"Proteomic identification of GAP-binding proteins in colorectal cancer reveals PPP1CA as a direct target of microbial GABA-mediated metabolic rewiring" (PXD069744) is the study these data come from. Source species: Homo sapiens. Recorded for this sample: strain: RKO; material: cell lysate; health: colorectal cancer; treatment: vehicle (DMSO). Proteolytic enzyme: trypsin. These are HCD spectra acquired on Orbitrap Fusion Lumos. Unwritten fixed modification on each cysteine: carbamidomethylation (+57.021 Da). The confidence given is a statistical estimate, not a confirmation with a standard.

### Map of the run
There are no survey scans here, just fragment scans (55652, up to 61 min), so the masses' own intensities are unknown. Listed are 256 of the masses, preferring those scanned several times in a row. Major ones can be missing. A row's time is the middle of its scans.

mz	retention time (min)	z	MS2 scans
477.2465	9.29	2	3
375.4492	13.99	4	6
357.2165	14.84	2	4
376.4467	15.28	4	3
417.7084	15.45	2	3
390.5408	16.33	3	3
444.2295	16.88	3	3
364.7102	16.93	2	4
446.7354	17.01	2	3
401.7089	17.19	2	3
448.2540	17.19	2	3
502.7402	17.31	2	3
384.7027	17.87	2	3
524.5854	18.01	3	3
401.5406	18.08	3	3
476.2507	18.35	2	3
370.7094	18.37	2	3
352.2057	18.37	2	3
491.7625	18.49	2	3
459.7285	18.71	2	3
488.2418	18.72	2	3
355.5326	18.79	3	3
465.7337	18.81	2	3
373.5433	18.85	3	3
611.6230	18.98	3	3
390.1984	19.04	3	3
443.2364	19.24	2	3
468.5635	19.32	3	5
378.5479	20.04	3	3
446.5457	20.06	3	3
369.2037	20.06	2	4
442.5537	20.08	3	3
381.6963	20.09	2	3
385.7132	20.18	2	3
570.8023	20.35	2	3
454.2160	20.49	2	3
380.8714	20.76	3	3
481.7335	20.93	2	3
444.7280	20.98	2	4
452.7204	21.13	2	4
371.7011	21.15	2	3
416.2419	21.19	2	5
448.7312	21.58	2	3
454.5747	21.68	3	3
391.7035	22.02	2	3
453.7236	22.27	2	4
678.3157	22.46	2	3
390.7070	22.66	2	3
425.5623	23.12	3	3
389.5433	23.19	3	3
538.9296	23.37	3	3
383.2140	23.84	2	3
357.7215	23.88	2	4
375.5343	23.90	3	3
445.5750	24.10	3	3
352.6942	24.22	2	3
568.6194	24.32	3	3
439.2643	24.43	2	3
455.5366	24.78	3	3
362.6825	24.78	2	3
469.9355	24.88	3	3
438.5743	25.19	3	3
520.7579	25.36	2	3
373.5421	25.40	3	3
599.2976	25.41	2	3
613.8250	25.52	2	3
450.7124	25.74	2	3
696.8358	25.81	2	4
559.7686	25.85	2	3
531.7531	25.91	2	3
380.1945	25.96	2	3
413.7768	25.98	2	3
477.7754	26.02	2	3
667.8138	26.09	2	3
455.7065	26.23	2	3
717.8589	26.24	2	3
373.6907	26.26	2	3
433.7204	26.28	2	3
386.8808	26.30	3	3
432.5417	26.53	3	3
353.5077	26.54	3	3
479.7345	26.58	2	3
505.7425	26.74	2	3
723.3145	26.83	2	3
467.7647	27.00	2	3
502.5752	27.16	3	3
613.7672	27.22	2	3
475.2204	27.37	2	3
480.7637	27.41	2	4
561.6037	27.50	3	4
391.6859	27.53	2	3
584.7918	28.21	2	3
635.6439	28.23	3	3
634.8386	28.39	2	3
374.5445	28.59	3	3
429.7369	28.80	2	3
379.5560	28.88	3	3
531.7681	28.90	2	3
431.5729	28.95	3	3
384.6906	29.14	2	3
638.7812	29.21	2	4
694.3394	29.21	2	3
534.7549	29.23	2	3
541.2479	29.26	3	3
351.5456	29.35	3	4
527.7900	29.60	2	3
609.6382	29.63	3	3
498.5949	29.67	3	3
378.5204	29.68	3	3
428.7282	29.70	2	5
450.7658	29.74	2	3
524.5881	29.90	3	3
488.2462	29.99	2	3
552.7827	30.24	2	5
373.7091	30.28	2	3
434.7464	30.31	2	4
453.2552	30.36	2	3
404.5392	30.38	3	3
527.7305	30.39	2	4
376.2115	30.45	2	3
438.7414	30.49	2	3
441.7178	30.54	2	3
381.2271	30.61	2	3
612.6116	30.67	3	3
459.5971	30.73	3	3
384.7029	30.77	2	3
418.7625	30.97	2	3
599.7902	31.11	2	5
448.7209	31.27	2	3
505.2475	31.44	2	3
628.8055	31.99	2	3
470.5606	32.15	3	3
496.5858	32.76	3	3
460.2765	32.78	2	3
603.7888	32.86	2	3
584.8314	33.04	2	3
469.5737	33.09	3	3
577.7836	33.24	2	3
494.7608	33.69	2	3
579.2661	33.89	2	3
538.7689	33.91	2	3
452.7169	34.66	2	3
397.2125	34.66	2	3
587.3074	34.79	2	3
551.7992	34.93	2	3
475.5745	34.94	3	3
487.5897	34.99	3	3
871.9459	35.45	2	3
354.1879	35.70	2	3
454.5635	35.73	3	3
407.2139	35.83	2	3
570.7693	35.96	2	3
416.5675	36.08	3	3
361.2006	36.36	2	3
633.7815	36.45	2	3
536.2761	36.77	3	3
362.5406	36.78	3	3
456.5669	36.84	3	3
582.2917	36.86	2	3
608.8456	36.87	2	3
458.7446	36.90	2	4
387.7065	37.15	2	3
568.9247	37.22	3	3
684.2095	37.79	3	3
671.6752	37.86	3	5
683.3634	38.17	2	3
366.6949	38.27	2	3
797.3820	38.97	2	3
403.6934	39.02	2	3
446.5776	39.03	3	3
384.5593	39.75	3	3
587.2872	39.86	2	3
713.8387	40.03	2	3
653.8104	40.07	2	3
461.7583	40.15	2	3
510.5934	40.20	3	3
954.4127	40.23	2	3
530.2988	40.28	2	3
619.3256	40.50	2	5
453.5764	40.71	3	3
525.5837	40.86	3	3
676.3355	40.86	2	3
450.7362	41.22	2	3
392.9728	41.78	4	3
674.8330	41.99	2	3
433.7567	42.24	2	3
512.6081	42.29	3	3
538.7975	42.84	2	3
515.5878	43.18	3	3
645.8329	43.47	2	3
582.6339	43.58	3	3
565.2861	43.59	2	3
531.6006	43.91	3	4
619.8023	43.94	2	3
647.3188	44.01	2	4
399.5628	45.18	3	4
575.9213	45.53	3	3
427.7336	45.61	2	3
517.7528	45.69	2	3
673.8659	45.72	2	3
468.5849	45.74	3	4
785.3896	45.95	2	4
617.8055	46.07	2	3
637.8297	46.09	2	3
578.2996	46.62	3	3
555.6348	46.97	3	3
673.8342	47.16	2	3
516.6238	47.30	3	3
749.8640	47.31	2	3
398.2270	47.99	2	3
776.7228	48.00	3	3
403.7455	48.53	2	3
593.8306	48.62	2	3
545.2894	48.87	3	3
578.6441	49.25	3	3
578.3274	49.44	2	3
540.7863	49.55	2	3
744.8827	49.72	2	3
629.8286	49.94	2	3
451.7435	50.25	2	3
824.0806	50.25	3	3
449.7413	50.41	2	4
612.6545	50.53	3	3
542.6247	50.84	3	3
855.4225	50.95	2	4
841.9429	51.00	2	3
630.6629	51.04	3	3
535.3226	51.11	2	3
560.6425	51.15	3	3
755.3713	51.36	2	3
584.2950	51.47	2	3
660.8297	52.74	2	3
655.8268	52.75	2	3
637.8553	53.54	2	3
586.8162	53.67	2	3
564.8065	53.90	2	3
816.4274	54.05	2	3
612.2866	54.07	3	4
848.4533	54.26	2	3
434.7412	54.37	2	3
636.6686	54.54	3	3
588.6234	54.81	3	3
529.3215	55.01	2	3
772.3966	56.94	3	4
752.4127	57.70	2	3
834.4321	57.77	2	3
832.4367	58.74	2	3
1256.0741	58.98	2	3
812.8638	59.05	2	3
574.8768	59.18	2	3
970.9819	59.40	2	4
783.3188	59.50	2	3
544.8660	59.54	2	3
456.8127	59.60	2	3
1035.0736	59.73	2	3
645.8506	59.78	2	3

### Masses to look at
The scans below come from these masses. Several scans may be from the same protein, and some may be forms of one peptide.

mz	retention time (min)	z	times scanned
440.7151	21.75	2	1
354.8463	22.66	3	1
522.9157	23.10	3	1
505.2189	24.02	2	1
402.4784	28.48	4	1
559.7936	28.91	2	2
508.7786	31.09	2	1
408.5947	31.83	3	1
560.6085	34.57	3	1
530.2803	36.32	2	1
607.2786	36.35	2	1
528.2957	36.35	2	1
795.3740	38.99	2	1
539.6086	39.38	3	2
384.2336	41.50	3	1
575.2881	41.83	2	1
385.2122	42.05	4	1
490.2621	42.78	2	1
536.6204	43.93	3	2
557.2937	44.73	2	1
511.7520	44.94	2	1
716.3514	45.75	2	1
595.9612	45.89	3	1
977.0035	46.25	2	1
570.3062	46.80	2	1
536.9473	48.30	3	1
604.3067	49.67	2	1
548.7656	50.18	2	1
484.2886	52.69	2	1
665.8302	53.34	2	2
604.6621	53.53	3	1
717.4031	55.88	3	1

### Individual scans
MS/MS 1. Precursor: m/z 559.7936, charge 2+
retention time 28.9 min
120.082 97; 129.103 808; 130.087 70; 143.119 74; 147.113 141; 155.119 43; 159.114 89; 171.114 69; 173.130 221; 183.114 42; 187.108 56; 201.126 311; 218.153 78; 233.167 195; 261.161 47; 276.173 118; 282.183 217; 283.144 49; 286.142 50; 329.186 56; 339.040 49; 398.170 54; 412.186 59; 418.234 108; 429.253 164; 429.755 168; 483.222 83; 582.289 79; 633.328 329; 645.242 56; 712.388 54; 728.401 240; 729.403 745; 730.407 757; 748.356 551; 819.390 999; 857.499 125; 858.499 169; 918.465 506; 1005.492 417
Peaks accounted for:
y1+	147.113
y2+	218.153
y4+	418.234
y6+	633.328
y7+	748.356
y8+	819.390
y9+	918.465
y10+	1005.492
b2+	201.126
y1-H2O+	129.103
y1-NH3+	130.087
y3-H2O+	329.186
b2-H2O+	183.114
b3-H2O+	282.183
a2+	173.130
internal-VA-CO	143.119
internal-SV-CO	159.114
internal-VA	171.114
internal-SV	187.108
internal-VAD	286.142
Sequences that fit:
- LSVADSQAEAK - 99%

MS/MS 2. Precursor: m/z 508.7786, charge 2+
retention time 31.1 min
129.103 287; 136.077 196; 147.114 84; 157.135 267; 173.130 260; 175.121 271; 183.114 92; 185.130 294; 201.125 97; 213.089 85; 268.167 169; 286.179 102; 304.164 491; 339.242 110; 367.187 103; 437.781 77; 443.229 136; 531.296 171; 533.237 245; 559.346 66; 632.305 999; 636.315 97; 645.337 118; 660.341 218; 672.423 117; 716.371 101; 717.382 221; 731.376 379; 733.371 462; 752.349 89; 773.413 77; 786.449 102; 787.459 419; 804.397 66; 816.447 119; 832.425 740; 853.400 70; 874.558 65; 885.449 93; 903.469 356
Peaks accounted for:
y1+	175.121
y2+	304.164
y4+	533.237
y5+	632.305
y6+	731.376
y7+	832.425
y8+	903.469
b2+	185.130
b3+	286.179
y8-H2O+	885.449
y8-H2O++	443.229
b3-H2O+	268.167
a2+	157.135
internal-TV-CO	173.130
internal-TV-H2O	183.114
internal-TV	201.125
Sequences that fit:
- LATVVNDER - 99%

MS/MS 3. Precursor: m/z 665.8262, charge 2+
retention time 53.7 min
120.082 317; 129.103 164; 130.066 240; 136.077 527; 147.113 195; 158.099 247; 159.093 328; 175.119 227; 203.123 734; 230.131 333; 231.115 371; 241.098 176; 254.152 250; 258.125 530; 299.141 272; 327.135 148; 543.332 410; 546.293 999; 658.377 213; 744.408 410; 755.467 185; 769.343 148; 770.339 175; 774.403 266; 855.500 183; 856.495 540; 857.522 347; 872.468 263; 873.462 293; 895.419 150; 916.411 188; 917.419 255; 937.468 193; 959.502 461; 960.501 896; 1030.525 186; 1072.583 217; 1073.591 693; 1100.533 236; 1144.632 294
Peaks accounted for:
y1+	147.113
y5+	546.293
y7+	774.403
y8+	937.468
y9+	1100.533
b2+	231.115
y1-H2O+	129.103
a2+	203.123
imm Y	136.077
Sequences that fit:
- MVYYLDPSSQK - 99%
Looks chimeric with: WALSQSNPSALR, charge 2, m/z 665.36; its peaks: y1+ 175.119, b2+ 258.125, y5+ 543.332, y7+ 744.408, y8+ 872.468, y9+ 959.502, y10+ 1072.583

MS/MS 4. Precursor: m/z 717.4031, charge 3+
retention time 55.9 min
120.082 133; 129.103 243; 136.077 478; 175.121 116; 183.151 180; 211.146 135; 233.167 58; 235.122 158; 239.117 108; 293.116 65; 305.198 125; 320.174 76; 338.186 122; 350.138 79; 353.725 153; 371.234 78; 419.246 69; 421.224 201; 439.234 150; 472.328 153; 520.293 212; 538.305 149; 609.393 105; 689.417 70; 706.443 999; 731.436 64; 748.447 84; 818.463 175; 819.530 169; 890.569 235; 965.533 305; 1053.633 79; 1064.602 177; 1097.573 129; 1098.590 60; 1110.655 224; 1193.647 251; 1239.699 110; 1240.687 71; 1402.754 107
Peaks accounted for:
y1+	175.121
y4+	472.328
y5+	609.393
y5++	305.198
y6+	706.443
y6++	353.725
y7+	819.530
y8+	890.569
y9+	1053.633
y10+	1110.655
y11+	1239.699
y12+	1402.754
b3+	338.186
b4+	439.234
b5+	538.305
b7+	748.447
b10+	1097.573
y6-NH3+	689.417
b3-H2O+	320.174
b4-H2O+	421.224
b5-H2O+	520.293
internal-PI-CO	183.151
internal-PI	211.146
internal-PH	235.122
internal-TH	239.117
internal-YE	293.116
internal-YEG	350.138
internal-ALPH	419.246
imm Y	136.077
Sequences that fit:
- VTHTVPIYEGYALPHAILR - 99%

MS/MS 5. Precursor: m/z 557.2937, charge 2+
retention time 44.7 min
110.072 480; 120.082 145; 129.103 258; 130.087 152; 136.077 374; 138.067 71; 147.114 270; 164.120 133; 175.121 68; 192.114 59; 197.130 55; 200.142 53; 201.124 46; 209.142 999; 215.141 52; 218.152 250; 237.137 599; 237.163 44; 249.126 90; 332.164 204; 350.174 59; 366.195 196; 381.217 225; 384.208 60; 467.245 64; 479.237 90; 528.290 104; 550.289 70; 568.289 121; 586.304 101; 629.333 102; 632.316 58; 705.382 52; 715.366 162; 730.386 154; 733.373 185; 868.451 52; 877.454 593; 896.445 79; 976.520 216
Peaks accounted for:
y1+	147.114
y2+	218.152
y3+	381.217
y4+	528.290
y5+	629.333
y6+	730.386
y7+	877.454
y8+	976.520
b2+	237.137
b3+	384.208
b5+	586.304
b6+	733.373
b7+	896.445
y1-H2O+	129.103
y1-NH3+	130.087
y2-H2O+	200.142
y2-NH3+	201.124
b3-H2O+	366.195
b4-H2O+	467.245
b5-H2O+	568.289
b6-H2O+	715.366
a2+	209.142
a6+	705.382
internal-FT	249.126
internal-FTT-H2O	332.164
internal-FTT	350.174
imm H	110.072
imm F	120.082
imm Y	136.077
Sequences that fit:
- HVFTTFYAK - 99%

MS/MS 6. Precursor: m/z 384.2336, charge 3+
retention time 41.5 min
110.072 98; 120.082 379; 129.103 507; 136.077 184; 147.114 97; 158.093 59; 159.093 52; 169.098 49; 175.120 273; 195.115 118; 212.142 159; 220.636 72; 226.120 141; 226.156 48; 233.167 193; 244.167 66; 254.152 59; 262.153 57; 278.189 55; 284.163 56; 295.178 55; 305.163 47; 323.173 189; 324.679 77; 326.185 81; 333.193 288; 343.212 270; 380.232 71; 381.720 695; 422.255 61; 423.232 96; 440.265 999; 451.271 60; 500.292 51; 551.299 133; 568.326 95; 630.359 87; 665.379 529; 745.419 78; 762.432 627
Peaks accounted for:
y1+	175.120
y3+	343.212
y4+	440.265
y4++	220.636
y5+	568.326
y6+	665.379
y6++	333.193
y7+	762.432
y7++	381.720
y1-NH3+	158.093
y3-NH3+	326.185
y4-H2O+	422.255
y5-NH3+	551.299
y6-NH3++	324.679
a2+	233.167
internal-PA	169.098
internal-PP	195.115
internal-PQ	226.120
internal-KP	226.156
internal-PPQ	323.173
internal-KPPQ	451.271
imm F	120.082
Sequences that fit:
- LFKPPQPPAR - 99%

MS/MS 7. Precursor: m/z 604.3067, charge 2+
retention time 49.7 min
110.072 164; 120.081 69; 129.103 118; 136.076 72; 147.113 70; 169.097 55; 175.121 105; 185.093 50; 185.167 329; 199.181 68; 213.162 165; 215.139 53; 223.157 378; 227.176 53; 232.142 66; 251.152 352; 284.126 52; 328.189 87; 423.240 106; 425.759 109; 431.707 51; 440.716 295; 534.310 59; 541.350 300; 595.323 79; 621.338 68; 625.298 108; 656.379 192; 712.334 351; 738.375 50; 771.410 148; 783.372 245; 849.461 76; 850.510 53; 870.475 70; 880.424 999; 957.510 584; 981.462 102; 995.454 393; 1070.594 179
Peaks accounted for:
y1+	175.121
y3+	423.240
y5+	625.298
y6+	712.334
y7+	783.372
y8+	880.424
y8++	440.716
y9+	995.454
b2+	213.162
b3+	328.189
y8-H2O++	431.707
a2+	185.167
internal-PA	169.097
internal-DPA	284.126
imm F	120.081
Sequences that fit:
- VLDPASSDFTR - 99%

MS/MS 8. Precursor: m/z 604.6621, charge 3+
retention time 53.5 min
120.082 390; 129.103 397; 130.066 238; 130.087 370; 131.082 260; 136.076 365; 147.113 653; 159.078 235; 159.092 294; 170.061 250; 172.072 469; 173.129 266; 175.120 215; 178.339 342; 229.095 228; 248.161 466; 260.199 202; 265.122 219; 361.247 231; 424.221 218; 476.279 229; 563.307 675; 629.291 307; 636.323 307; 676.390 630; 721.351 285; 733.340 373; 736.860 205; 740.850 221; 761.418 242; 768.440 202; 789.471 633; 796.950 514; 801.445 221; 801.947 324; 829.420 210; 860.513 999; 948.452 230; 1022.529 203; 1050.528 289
Peaks accounted for: none
Sequences that fit: unknown

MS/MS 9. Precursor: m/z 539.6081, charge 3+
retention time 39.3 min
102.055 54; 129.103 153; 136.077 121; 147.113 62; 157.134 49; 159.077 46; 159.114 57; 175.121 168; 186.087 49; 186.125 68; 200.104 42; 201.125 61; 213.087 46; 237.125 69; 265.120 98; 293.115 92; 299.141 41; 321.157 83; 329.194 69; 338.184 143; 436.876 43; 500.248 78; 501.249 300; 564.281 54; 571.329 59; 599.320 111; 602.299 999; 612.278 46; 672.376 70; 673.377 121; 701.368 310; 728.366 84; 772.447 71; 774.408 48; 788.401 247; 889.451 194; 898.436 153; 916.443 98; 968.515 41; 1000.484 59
Peaks accounted for:
y1+	175.121
y2+	338.184
y3+	501.249
y4+	602.299
y5+	701.368
y6+	788.401
y7+	889.451
b2+	186.125
b5+	500.248
b6+	599.320
b7+	728.366
b9+	916.443
y2-NH3+	321.157
y8-H2O+	1000.484
b9-H2O+	898.436
internal-GQ	186.087
internal-VT	201.125
internal-TY-CO	237.125
internal-TY	265.120
imm E	102.055
imm Y	136.077
Sequences that fit:
- GKGQEVETSVTYYR - 99%

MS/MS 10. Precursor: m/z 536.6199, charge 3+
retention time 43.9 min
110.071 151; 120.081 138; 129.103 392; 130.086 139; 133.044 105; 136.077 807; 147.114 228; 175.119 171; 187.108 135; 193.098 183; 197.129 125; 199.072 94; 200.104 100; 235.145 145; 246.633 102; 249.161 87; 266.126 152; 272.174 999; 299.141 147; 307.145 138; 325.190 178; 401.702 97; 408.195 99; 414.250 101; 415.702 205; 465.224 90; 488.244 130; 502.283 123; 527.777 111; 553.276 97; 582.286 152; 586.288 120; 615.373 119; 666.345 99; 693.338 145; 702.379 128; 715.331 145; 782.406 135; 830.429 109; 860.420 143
Peaks accounted for:
y1+	147.114
b2+	266.126
b4+	465.224
b6+	693.338
b7++	415.702
b10++	582.286
y1-H2O+	129.103
y1-NH3+	130.086
imm H	110.071
imm Y	136.077
Sequences that fit:
- HQAQIDHYLGLANK - 99%

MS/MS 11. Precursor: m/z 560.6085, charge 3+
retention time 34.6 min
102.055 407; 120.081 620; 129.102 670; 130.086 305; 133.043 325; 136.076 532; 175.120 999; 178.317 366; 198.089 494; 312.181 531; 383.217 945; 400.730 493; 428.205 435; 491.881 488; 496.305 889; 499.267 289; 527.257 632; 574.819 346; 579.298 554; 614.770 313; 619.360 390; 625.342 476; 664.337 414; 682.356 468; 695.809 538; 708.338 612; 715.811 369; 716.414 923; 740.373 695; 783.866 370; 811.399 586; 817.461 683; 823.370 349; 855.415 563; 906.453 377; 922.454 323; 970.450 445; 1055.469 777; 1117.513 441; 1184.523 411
Peaks accounted for:
y1+	175.120
y2+	312.181
y3+	383.217
y4+	496.305
y5+	625.342
y6+	740.373
y13++	783.866
b6+	682.356
b7+	811.399
b9+	1055.469
b10+	1184.523
imm E	102.055
Sequences that fit:
- LGRPEEEEDELAHR - 99%

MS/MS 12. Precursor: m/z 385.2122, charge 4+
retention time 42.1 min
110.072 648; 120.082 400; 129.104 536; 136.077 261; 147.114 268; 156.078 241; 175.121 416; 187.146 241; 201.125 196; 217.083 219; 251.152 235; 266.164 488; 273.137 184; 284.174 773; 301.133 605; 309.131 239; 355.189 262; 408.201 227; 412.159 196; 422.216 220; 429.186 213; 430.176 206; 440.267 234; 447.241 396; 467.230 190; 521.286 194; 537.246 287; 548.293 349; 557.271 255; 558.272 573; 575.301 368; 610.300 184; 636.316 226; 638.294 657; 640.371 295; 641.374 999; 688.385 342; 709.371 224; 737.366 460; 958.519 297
Peaks accounted for:
y1+	147.114
y2+	284.174
y3+	447.241
y4+	575.301
y5+	688.385
y8+	958.519
y9++	548.293
y1-H2O+	129.104
y2-H2O+	266.164
y4-NH3+	558.272
a2+	187.146
internal-HGN	309.131
internal-HGNV	408.201
internal-IHGN	422.216
internal-TDIH	467.230
imm H	110.072
imm Y	136.077
Sequences that fit:
- LTDIHGNVLQYHK - 99%

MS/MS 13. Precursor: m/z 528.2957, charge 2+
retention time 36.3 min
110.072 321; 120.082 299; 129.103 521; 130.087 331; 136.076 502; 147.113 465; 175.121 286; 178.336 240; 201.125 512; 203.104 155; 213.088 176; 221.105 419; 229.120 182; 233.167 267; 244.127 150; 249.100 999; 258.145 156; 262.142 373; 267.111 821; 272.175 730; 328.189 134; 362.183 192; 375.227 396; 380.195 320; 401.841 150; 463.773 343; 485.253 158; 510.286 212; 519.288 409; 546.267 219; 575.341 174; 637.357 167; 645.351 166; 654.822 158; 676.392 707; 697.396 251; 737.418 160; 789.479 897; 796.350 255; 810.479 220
Peaks accounted for:
y1+	147.113
y2+	262.142
y3+	375.227
y5+	575.341
y6+	676.392
y7+	789.479
y8++	463.773
b2+	267.111
b3+	380.195
y1-H2O+	129.103
y1-NH3+	130.087
y2-H2O+	244.127
b2-H2O+	249.100
b3-H2O+	362.183
parent-H2O++	519.288
internal-TV	201.125
internal-TT	203.104
internal-LD	229.120
internal-VLD	328.189
imm H	110.072
Sequences that fit:
- EHLTTVLDK - 99%

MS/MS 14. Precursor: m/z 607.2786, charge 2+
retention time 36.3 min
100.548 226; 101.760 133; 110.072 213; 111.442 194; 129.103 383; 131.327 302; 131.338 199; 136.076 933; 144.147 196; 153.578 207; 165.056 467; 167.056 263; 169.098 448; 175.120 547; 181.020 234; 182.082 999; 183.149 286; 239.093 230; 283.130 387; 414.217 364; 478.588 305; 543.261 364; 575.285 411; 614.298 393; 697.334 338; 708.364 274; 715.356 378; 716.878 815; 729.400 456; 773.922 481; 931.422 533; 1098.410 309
Peaks accounted for:
y1+	182.082
y2+	283.130
b3+	414.217
b4+	543.261
b5+	614.298
b8+	931.422
b6-H2O+	697.334
imm H	110.072
imm Y	136.076
Sequences that fit:
- LYHEATTDTY - 99%

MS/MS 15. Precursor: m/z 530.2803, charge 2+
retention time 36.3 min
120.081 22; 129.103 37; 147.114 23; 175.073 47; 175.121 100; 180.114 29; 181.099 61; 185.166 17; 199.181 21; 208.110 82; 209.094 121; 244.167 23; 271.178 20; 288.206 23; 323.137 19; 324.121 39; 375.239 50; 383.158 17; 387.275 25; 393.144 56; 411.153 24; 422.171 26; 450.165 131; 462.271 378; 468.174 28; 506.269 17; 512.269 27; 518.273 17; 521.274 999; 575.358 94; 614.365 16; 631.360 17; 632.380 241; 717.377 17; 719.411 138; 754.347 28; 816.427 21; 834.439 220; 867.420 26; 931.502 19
Peaks accounted for:
y1+	175.121
y2+	288.206
y3+	375.239
y4+	462.271
y5+	575.358
y6+	632.380
y7+	719.411
y8+	834.439
y9+	931.502
y2-NH3+	271.178
y6-H2O+	614.365
y8-H2O+	816.427
b2-H2O+	208.110
b2-NH3+	209.094
b3-H2O+	323.137
b3-NH3+	324.121
b4-NH3+	411.153
b5-NH3+	468.174
b8-H2O+	754.347
parent-H2O++	521.274
internal-SS	175.073
Sequences that fit:
- QPDSGISSIR - 99%

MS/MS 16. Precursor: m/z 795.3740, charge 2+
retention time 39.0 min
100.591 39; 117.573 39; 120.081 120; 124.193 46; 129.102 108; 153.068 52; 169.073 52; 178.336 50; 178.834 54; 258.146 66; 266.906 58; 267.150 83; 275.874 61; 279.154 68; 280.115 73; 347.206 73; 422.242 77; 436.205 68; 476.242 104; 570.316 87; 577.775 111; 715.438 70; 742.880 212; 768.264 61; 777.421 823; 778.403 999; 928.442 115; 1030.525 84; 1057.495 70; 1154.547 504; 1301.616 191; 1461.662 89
Peaks accounted for:
y3+	347.206
y4+	476.242
y8+	928.442
y9+	1057.495
y10+	1154.547
y10++	577.775
y11+	1301.616
y12+	1461.662
b3+	436.205
imm F	120.081
Sequences that fit:
- KCFPESYTTEATR - 99%

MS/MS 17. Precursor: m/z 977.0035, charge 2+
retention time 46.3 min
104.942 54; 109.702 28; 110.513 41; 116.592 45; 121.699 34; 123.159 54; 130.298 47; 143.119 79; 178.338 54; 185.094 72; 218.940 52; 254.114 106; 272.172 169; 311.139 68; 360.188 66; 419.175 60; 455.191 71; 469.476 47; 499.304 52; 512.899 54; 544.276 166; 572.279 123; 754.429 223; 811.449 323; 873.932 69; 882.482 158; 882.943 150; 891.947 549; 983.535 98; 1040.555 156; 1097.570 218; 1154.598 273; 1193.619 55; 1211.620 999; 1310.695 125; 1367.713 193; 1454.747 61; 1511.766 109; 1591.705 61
Peaks accounted for:
y2+	272.172
y5+	499.304
y8+	754.429
y9+	811.449
y10+	882.482
y11+	983.535
y12+	1040.555
y13+	1097.570
y14+	1154.598
y15+	1211.620
y16+	1310.695
y17+	1367.713
y18+	1454.747
y19+	1511.766
y22++	891.947
y15-H2O+	1193.619
y22-H2O++	882.943
a2+	143.119
internal-PS	185.094
Sequences that fit:
- AVPSSGSGVGGGGTAGPGTGGLPR - 99%

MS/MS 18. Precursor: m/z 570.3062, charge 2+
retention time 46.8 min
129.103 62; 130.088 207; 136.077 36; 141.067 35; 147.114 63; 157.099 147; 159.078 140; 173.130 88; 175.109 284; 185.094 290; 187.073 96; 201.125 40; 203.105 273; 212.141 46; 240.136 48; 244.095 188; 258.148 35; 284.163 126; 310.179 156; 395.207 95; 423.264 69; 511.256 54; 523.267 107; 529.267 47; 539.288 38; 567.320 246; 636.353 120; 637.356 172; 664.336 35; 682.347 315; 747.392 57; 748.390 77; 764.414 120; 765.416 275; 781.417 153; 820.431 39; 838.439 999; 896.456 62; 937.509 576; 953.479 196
Peaks accounted for:
y1+	147.114
y2+	310.179
y3+	423.264
y5+	567.320
y5++	284.163
y6+	682.347
y7+	781.417
y8+	838.439
y9+	937.509
b2+	203.105
y1-H2O+	129.103
y1-NH3+	130.088
y6-H2O+	664.336
y8-H2O+	820.431
b2-H2O+	185.094
a2+	175.109
internal-VG	157.099
internal-TV-CO	173.130
internal-TV	201.125
internal-TVG-H2O	240.136
internal-TVG	258.148
imm Y	136.077
Sequences that fit:
- TTVGVDGSLYK - 99%
Looks chimeric with: DAGMQLQGYR, charge 2, m/z 569.77; its peaks: b2+ 187.073, b3+ 244.095, y3+ 395.207, y4+ 523.267, y5+ 636.353, y6+ 764.414

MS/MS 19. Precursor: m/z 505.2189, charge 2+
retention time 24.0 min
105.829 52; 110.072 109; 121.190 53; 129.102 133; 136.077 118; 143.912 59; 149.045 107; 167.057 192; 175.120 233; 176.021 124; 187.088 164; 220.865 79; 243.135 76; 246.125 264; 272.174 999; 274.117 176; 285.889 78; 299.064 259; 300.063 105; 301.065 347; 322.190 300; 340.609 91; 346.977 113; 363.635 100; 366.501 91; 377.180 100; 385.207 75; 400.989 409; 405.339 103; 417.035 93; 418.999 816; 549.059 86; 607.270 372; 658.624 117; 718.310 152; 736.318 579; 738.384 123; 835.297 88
Peaks accounted for:
y1+	175.120
y3+	377.180
y5+	607.270
y6+	736.318
b2+	274.117
b7+	835.297
y6-H2O+	718.310
a2+	246.125
Sequences that fit:
- SWETESDR - 95%

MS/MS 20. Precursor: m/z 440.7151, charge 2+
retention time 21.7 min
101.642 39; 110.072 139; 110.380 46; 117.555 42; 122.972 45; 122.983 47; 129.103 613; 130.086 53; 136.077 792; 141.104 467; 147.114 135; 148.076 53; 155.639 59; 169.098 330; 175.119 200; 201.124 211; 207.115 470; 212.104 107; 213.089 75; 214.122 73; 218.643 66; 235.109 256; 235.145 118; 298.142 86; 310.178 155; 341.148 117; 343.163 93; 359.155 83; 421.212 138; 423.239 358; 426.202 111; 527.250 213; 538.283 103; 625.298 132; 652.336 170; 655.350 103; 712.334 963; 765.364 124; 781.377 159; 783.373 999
Against scan 7, this peptide measures about 327.18 Da lighter. Shared peaks include that scan's y1+, y3+, y5+, y6+ and y7+.
Peaks accounted for:
y1+	175.119
y3+	423.239
y5+	625.298
y6+	712.334
y7+	783.373
b2+	169.098
b4+	343.163
y7-H2O+	765.364
a2+	141.104
Sequences that fit:
- PASSDFTR - 99%

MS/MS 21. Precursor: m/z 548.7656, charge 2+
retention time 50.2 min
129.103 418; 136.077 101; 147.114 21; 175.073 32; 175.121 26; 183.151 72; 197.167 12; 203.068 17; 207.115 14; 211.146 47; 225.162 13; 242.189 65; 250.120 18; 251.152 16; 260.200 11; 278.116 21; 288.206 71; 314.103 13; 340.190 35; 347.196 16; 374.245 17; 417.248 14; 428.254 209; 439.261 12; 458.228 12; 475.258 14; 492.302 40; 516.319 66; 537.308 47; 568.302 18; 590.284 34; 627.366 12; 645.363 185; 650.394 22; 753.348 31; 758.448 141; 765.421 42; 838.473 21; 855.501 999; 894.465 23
Peaks accounted for:
y1+	147.114
y2+	260.200
y3+	374.245
y4+	537.308
y5+	650.394
y6+	765.421
y7+	894.465
b2+	203.068
y1-H2O+	129.103
y2-H2O+	242.189
b3-H2O+	314.103
a2+	175.073
imm Y	136.077
Sequences that fit:
- DSEDIYNLK - 90%

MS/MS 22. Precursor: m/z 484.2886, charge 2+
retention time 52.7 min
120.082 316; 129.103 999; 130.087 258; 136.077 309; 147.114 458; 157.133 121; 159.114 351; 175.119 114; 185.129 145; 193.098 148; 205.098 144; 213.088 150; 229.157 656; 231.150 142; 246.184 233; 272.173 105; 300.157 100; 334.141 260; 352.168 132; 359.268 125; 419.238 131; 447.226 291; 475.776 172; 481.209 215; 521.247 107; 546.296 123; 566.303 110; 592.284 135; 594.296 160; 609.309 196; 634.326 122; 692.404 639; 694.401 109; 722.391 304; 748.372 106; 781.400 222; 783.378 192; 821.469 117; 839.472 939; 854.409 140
Peaks accounted for:
y1+	147.114
y2+	246.184
y3+	359.268
y6+	692.404
y7+	839.472
b5+	609.309
b6+	722.391
b7+	821.469
y1-H2O+	129.103
y1-NH3+	130.087
y2-NH3+	229.157
b5-NH3+	592.284
a6+	694.401
parent-NH3++	475.776
internal-FG	205.098
internal-GFE	334.141
internal-FGF	352.168
internal-GFEL	447.226
internal-FGFE	481.209
imm F	120.082
Sequences that fit:
- KFGFELVK - 99%

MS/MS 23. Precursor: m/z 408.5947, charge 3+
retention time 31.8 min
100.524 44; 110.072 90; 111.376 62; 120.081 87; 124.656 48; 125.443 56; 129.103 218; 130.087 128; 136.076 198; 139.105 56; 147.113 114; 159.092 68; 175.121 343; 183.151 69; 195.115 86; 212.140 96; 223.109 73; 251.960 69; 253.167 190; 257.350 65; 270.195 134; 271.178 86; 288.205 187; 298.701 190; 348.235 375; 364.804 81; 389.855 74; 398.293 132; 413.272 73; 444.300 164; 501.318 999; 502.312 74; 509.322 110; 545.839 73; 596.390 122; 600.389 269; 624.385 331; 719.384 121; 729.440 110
Peaks accounted for:
y1+	175.121
y2+	288.205
y4+	444.300
y5+	501.318
y6+	600.389
b2+	270.195
b3+	398.293
b5+	624.385
y2-NH3+	271.178
b2-NH3+	253.167
a5+	596.390
Sequences that fit:
- LRKPEVGGVIR - 99%

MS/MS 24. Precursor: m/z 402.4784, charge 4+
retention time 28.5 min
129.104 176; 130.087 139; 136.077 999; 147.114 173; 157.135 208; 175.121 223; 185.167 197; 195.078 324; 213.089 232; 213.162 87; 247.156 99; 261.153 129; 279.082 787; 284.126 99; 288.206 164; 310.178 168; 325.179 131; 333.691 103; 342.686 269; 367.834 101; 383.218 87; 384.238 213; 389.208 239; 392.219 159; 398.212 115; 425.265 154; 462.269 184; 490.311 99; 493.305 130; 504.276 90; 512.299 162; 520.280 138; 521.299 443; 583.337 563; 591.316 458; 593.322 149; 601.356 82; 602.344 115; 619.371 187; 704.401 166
Peaks accounted for:
y1+	175.121
y3+	383.218
y4+	520.280
y5++	310.178
parent-NH3++++	398.212
imm Y	136.077
Sequences that fit:
- KPLVSVYSNVHAHR - 90%

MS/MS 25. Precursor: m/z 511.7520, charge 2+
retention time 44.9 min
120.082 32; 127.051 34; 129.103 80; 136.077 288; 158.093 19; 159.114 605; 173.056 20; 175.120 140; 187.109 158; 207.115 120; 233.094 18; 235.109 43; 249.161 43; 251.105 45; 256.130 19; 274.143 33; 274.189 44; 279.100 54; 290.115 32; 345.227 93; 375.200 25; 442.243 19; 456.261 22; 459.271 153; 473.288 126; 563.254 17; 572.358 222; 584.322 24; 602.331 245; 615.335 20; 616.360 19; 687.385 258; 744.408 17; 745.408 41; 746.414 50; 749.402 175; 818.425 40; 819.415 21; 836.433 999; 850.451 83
Peaks accounted for:
y1+	175.120
y2+	274.189
y3+	345.227
y4+	459.271
y5+	572.358
y6+	687.385
y7+	850.451
b2+	173.056
y1-NH3+	158.093
y4-NH3+	442.243
imm Y	136.077
Sequences that fit:
- GDYDLNAVR - 99%
Looks chimeric with: SVSFEQAVR, charge 2, m/z 511.77; its peaks: b2+ 187.109, b3+ 274.143, y4+ 473.288, y5+ 602.331, y6+ 749.402, y7+ 836.433

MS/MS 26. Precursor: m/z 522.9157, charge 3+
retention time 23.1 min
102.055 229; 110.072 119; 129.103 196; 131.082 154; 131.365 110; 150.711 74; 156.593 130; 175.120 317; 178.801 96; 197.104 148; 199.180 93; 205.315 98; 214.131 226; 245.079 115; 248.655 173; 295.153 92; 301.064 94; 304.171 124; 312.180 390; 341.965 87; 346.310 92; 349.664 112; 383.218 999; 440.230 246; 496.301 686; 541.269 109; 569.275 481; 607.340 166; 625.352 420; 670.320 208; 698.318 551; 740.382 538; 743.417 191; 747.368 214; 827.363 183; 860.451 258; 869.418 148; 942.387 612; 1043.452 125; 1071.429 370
Relative to scan 11, this peptide measures about 113.08 Da lighter. Recurring here: scan 11's y1+, y2+, y3+, y4+, y5+ and y6+. Moved by the same mass: scan 11's b6+ to 569.275 (b5+ here), b7+ to 698.318 (b6+ here), b9+ to 942.387 (b8+ here), b10+ to 1071.429 (b9+ here).
Peaks accounted for:
y1+	175.120
y2+	312.180
y2++	156.593
y3+	383.218
y4+	496.301
y4++	248.655
y5+	625.352
y6+	740.382
y7+	869.418
b2+	214.131
b4+	440.230
b5+	569.275
b6+	698.318
b6++	349.664
b7+	827.363
b8+	942.387
b9+	1071.429
y2-NH3+	295.153
y5-H2O+	607.340
y5-H2O++	304.171
b2-NH3+	197.104
a6+	670.320
internal-ED	245.079
imm E	102.055
imm H	110.072
Sequences that fit:
- GRPEEEEDELAHR - 99%

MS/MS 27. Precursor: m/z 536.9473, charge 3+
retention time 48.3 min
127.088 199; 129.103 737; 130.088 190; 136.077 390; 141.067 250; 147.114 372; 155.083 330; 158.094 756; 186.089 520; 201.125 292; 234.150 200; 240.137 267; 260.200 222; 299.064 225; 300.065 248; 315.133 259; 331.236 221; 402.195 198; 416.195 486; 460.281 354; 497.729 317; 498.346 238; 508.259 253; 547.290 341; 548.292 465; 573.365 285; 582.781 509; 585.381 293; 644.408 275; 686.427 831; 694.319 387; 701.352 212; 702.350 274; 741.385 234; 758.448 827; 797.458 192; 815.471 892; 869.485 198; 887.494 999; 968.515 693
Peaks accounted for:
y1+	147.114
b6+	694.319
b7++	416.195
b8++	497.729
b10++	582.781
y1-H2O+	129.103
y1-NH3+	130.088
imm Y	136.077
Sequences that fit:
- HQ[Deamidated]AQIDHYLGLANK - 45%
- HQAQ[Deamidated]IDHYLGLANK - 25%
The peaks do not settle the modification site.

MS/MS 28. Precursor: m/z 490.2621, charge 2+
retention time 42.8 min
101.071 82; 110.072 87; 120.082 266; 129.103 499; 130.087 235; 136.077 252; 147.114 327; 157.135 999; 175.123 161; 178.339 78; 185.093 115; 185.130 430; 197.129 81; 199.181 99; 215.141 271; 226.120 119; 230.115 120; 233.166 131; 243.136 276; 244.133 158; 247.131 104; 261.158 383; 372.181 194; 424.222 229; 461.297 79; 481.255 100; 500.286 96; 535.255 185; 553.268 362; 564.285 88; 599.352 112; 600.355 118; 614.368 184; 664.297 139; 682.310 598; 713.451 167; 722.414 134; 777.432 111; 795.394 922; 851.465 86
Peaks accounted for:
y1+	147.114
y2+	261.158
y3+	424.222
y4+	553.268
y5+	682.310
y6+	795.394
b2+	185.130
y1-H2O+	129.103
y1-NH3+	130.087
y2-NH3+	244.133
y4-H2O+	535.255
y5-H2O+	664.297
a2+	157.135
parent-H2O++	481.255
internal-LE-CO	215.141
internal-LE	243.136
internal-LEE	372.181
imm Y	136.077
Sequences that fit:
- ALLEEYNK - 99%

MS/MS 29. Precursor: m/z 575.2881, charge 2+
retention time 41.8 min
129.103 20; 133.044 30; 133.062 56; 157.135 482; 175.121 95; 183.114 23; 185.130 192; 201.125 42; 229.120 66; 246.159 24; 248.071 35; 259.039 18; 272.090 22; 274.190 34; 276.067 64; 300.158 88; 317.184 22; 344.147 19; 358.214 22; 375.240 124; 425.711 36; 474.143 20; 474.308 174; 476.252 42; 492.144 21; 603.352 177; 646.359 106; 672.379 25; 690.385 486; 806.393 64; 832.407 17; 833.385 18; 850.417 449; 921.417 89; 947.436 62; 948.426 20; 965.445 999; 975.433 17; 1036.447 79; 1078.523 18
Peaks accounted for:
y1+	175.121
y2+	274.190
y3+	375.240
y4+	474.308
y5+	603.352
y6+	690.385
y7+	850.417
y7++	425.711
y8+	965.445
y9+	1078.523
b2+	185.130
b3+	300.158
y3-NH3+	358.214
y6-H2O+	672.379
y7-H2O+	832.407
y7-NH3+	833.385
y8-H2O+	947.436
y8-NH3+	948.426
a2+	157.135
internal-VT-H2O	183.114
internal-VT	201.125
internal-LD	229.120
internal-CS	248.071
internal-DC	276.067
internal-DCSE	492.144
imm C(cam)	133.044
Sequences that fit:
- ALDCSEVTVR - 99%

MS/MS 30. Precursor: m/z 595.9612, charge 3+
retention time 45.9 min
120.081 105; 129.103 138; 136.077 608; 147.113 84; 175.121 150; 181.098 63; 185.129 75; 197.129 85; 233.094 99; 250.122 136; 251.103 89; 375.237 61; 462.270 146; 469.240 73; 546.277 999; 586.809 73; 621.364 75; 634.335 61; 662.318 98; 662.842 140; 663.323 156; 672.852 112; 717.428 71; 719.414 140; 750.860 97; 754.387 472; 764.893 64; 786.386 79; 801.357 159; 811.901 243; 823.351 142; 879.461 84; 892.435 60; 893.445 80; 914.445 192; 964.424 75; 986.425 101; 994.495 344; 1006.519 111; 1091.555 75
Peaks accounted for:
y1+	175.121
y3+	375.237
y4+	462.270
y7+	719.414
y12++	672.852
y13++	754.387
y14++	811.901
a2+	251.103
imm Y	136.077
Sequences that fit:
- YDYQRQ[Deamidated]PDSGISSIR - 45%
- YDYQ[Deamidated]RQPDSGISSIR - 40%
The peaks do not settle the modification site.

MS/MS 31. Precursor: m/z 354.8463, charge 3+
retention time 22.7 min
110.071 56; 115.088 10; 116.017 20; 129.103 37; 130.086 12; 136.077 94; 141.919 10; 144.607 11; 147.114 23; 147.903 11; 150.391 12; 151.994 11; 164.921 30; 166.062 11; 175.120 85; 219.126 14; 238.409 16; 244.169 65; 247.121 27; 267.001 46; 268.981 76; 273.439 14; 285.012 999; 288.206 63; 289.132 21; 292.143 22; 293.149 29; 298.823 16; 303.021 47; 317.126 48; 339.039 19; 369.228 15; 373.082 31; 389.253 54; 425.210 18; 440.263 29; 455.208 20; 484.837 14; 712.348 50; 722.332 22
Peaks accounted for:
y1+	175.120
y2+	288.206
y2++	144.607
y3+	389.253
y5+	712.348
y6++	425.210
imm H	110.071
imm Y	136.077
Sequences that fit:
- NVHYCTLR - 98%

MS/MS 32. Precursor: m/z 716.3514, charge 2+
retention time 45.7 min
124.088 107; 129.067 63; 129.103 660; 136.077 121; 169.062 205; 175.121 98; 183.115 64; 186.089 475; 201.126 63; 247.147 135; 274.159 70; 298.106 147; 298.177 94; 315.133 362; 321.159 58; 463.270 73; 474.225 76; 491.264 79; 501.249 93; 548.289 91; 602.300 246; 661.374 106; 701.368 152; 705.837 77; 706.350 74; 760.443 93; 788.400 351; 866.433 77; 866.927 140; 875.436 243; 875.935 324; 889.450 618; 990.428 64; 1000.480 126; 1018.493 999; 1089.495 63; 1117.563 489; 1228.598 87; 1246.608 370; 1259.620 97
Against scan 9, the neutral mass is about 185.11 Da lighter. The peaks in common include scan 9's y1+, y3+, y4+, y5+, y6+ and y7+. Moved by the same mass: scan 9's b5+ to 315.133 (b3+ here).
Peaks accounted for:
y1+	175.121
y3+	501.249
y4+	602.300
y5+	701.368
y6+	788.400
y7+	889.450
y8+	1018.493
y9+	1117.563
y10+	1246.608
b2+	186.089
b3+	315.133
y2-NH3+	321.159
y8-H2O+	1000.480
y10-H2O+	1228.598
b2-NH3+	169.062
b3-NH3+	298.106
internal-VT-H2O	183.115
internal-VT	201.126
imm Y	136.077
Sequences that fit:
- GQEVETSVTYYR - 99%

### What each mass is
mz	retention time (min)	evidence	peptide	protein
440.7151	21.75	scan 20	PASSDFTR	RRP12
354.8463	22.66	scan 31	NVHYCTLR	NELFB
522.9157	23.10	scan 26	GRPEEEEDELAHR	CPOX
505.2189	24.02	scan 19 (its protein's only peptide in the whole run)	SWETESDR	USP24 (rests on one peptide)
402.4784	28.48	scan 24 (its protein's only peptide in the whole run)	KPLVSVYSNVHAHR	MCAT (rests on one peptide)
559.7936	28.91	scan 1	LSVADSQAEAK	GCN1
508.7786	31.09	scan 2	LATVVNDER	XAB2
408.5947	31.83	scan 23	LRKPEVGGVIR	MRPL11
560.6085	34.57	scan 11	LGRPEEEEDELAHR	CPOX
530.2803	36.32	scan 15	QPDSGISSIR	RPN1
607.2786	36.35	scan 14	LYHEATTDTY	TMEM70
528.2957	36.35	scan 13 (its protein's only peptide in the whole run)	EHLTTVLDK	ORC3 (rests on one peptide)
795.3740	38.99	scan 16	KCFPESYTTEATR	BLMH
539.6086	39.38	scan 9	GKGQEVETSVTYYR	CYB5B
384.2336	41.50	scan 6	LFKPPQPPAR	EIF3H
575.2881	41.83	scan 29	ALDCSEVTVR	NAPRT
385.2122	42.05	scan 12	LTDIHGNVLQYHK	BPNT1
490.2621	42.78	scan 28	ALLEEYNK	DCTN3
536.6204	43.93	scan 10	HQAQIDHYLGLANK	RTN4
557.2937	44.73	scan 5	HVFTTFYAK	TMEM70
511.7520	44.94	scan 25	GDYDLNAVR	RELA
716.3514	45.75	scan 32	GQEVETSVTYYR	CYB5B
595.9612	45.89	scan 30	YDYQRQ[Deamidated]PDSGISSIR (site uncertain)	RPN1
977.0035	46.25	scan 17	AVPSSGSGVGGGGTAGPGTGGLPR	TOMM70
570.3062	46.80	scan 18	TTVGVDGSLYK	HK1
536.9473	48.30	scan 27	HQ[Deamidated]AQIDHYLGLANK (only a guess)	RTN4, if the peptide is right
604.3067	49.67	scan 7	VLDPASSDFTR	RRP12
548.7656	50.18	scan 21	DSEDIYNLK	CMBL
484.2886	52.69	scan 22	KFGFELVK	RRP12
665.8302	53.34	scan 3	MVYYLDPSSQK	NAA15
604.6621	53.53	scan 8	unlabelled	-
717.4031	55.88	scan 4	VTHTVPIYEGYALPHAILR	ACTG1 (or a close relative)

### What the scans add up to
- Scans 5 and 14: 2 peptides of Transmembrane protein 70, mitochondrial (TMEM70, Q9BUB7). These scans cover residues 170-179 and 207-215 of its 260 residues.
- Scans 7, 20 and 22: 3 peptides of RRP12-like protein (RRP12, Q5JTH9). These scans cover residues 740-750 and 1014-1021 of its 1297 residues.
- Scans 9 and 32: 2 peptides of Cytochrome b5 type B (CYB5B, O43169). These scans cover residues 15-28 of its 150 residues.
- Scans 11 and 26: 2 peptides of Oxygen-dependent coproporphyrinogen-III oxidase, mitochondrial (CPOX, P36551). These scans cover residues 113-126 of its 454 residues.
- Scans 15 and 30: 2 peptides of Dolichyl-diphosphooligosaccharide--protein glycosyltransferase subunit 1 (RPN1, P04843). These scans cover residues 264-278 of its 607 residues.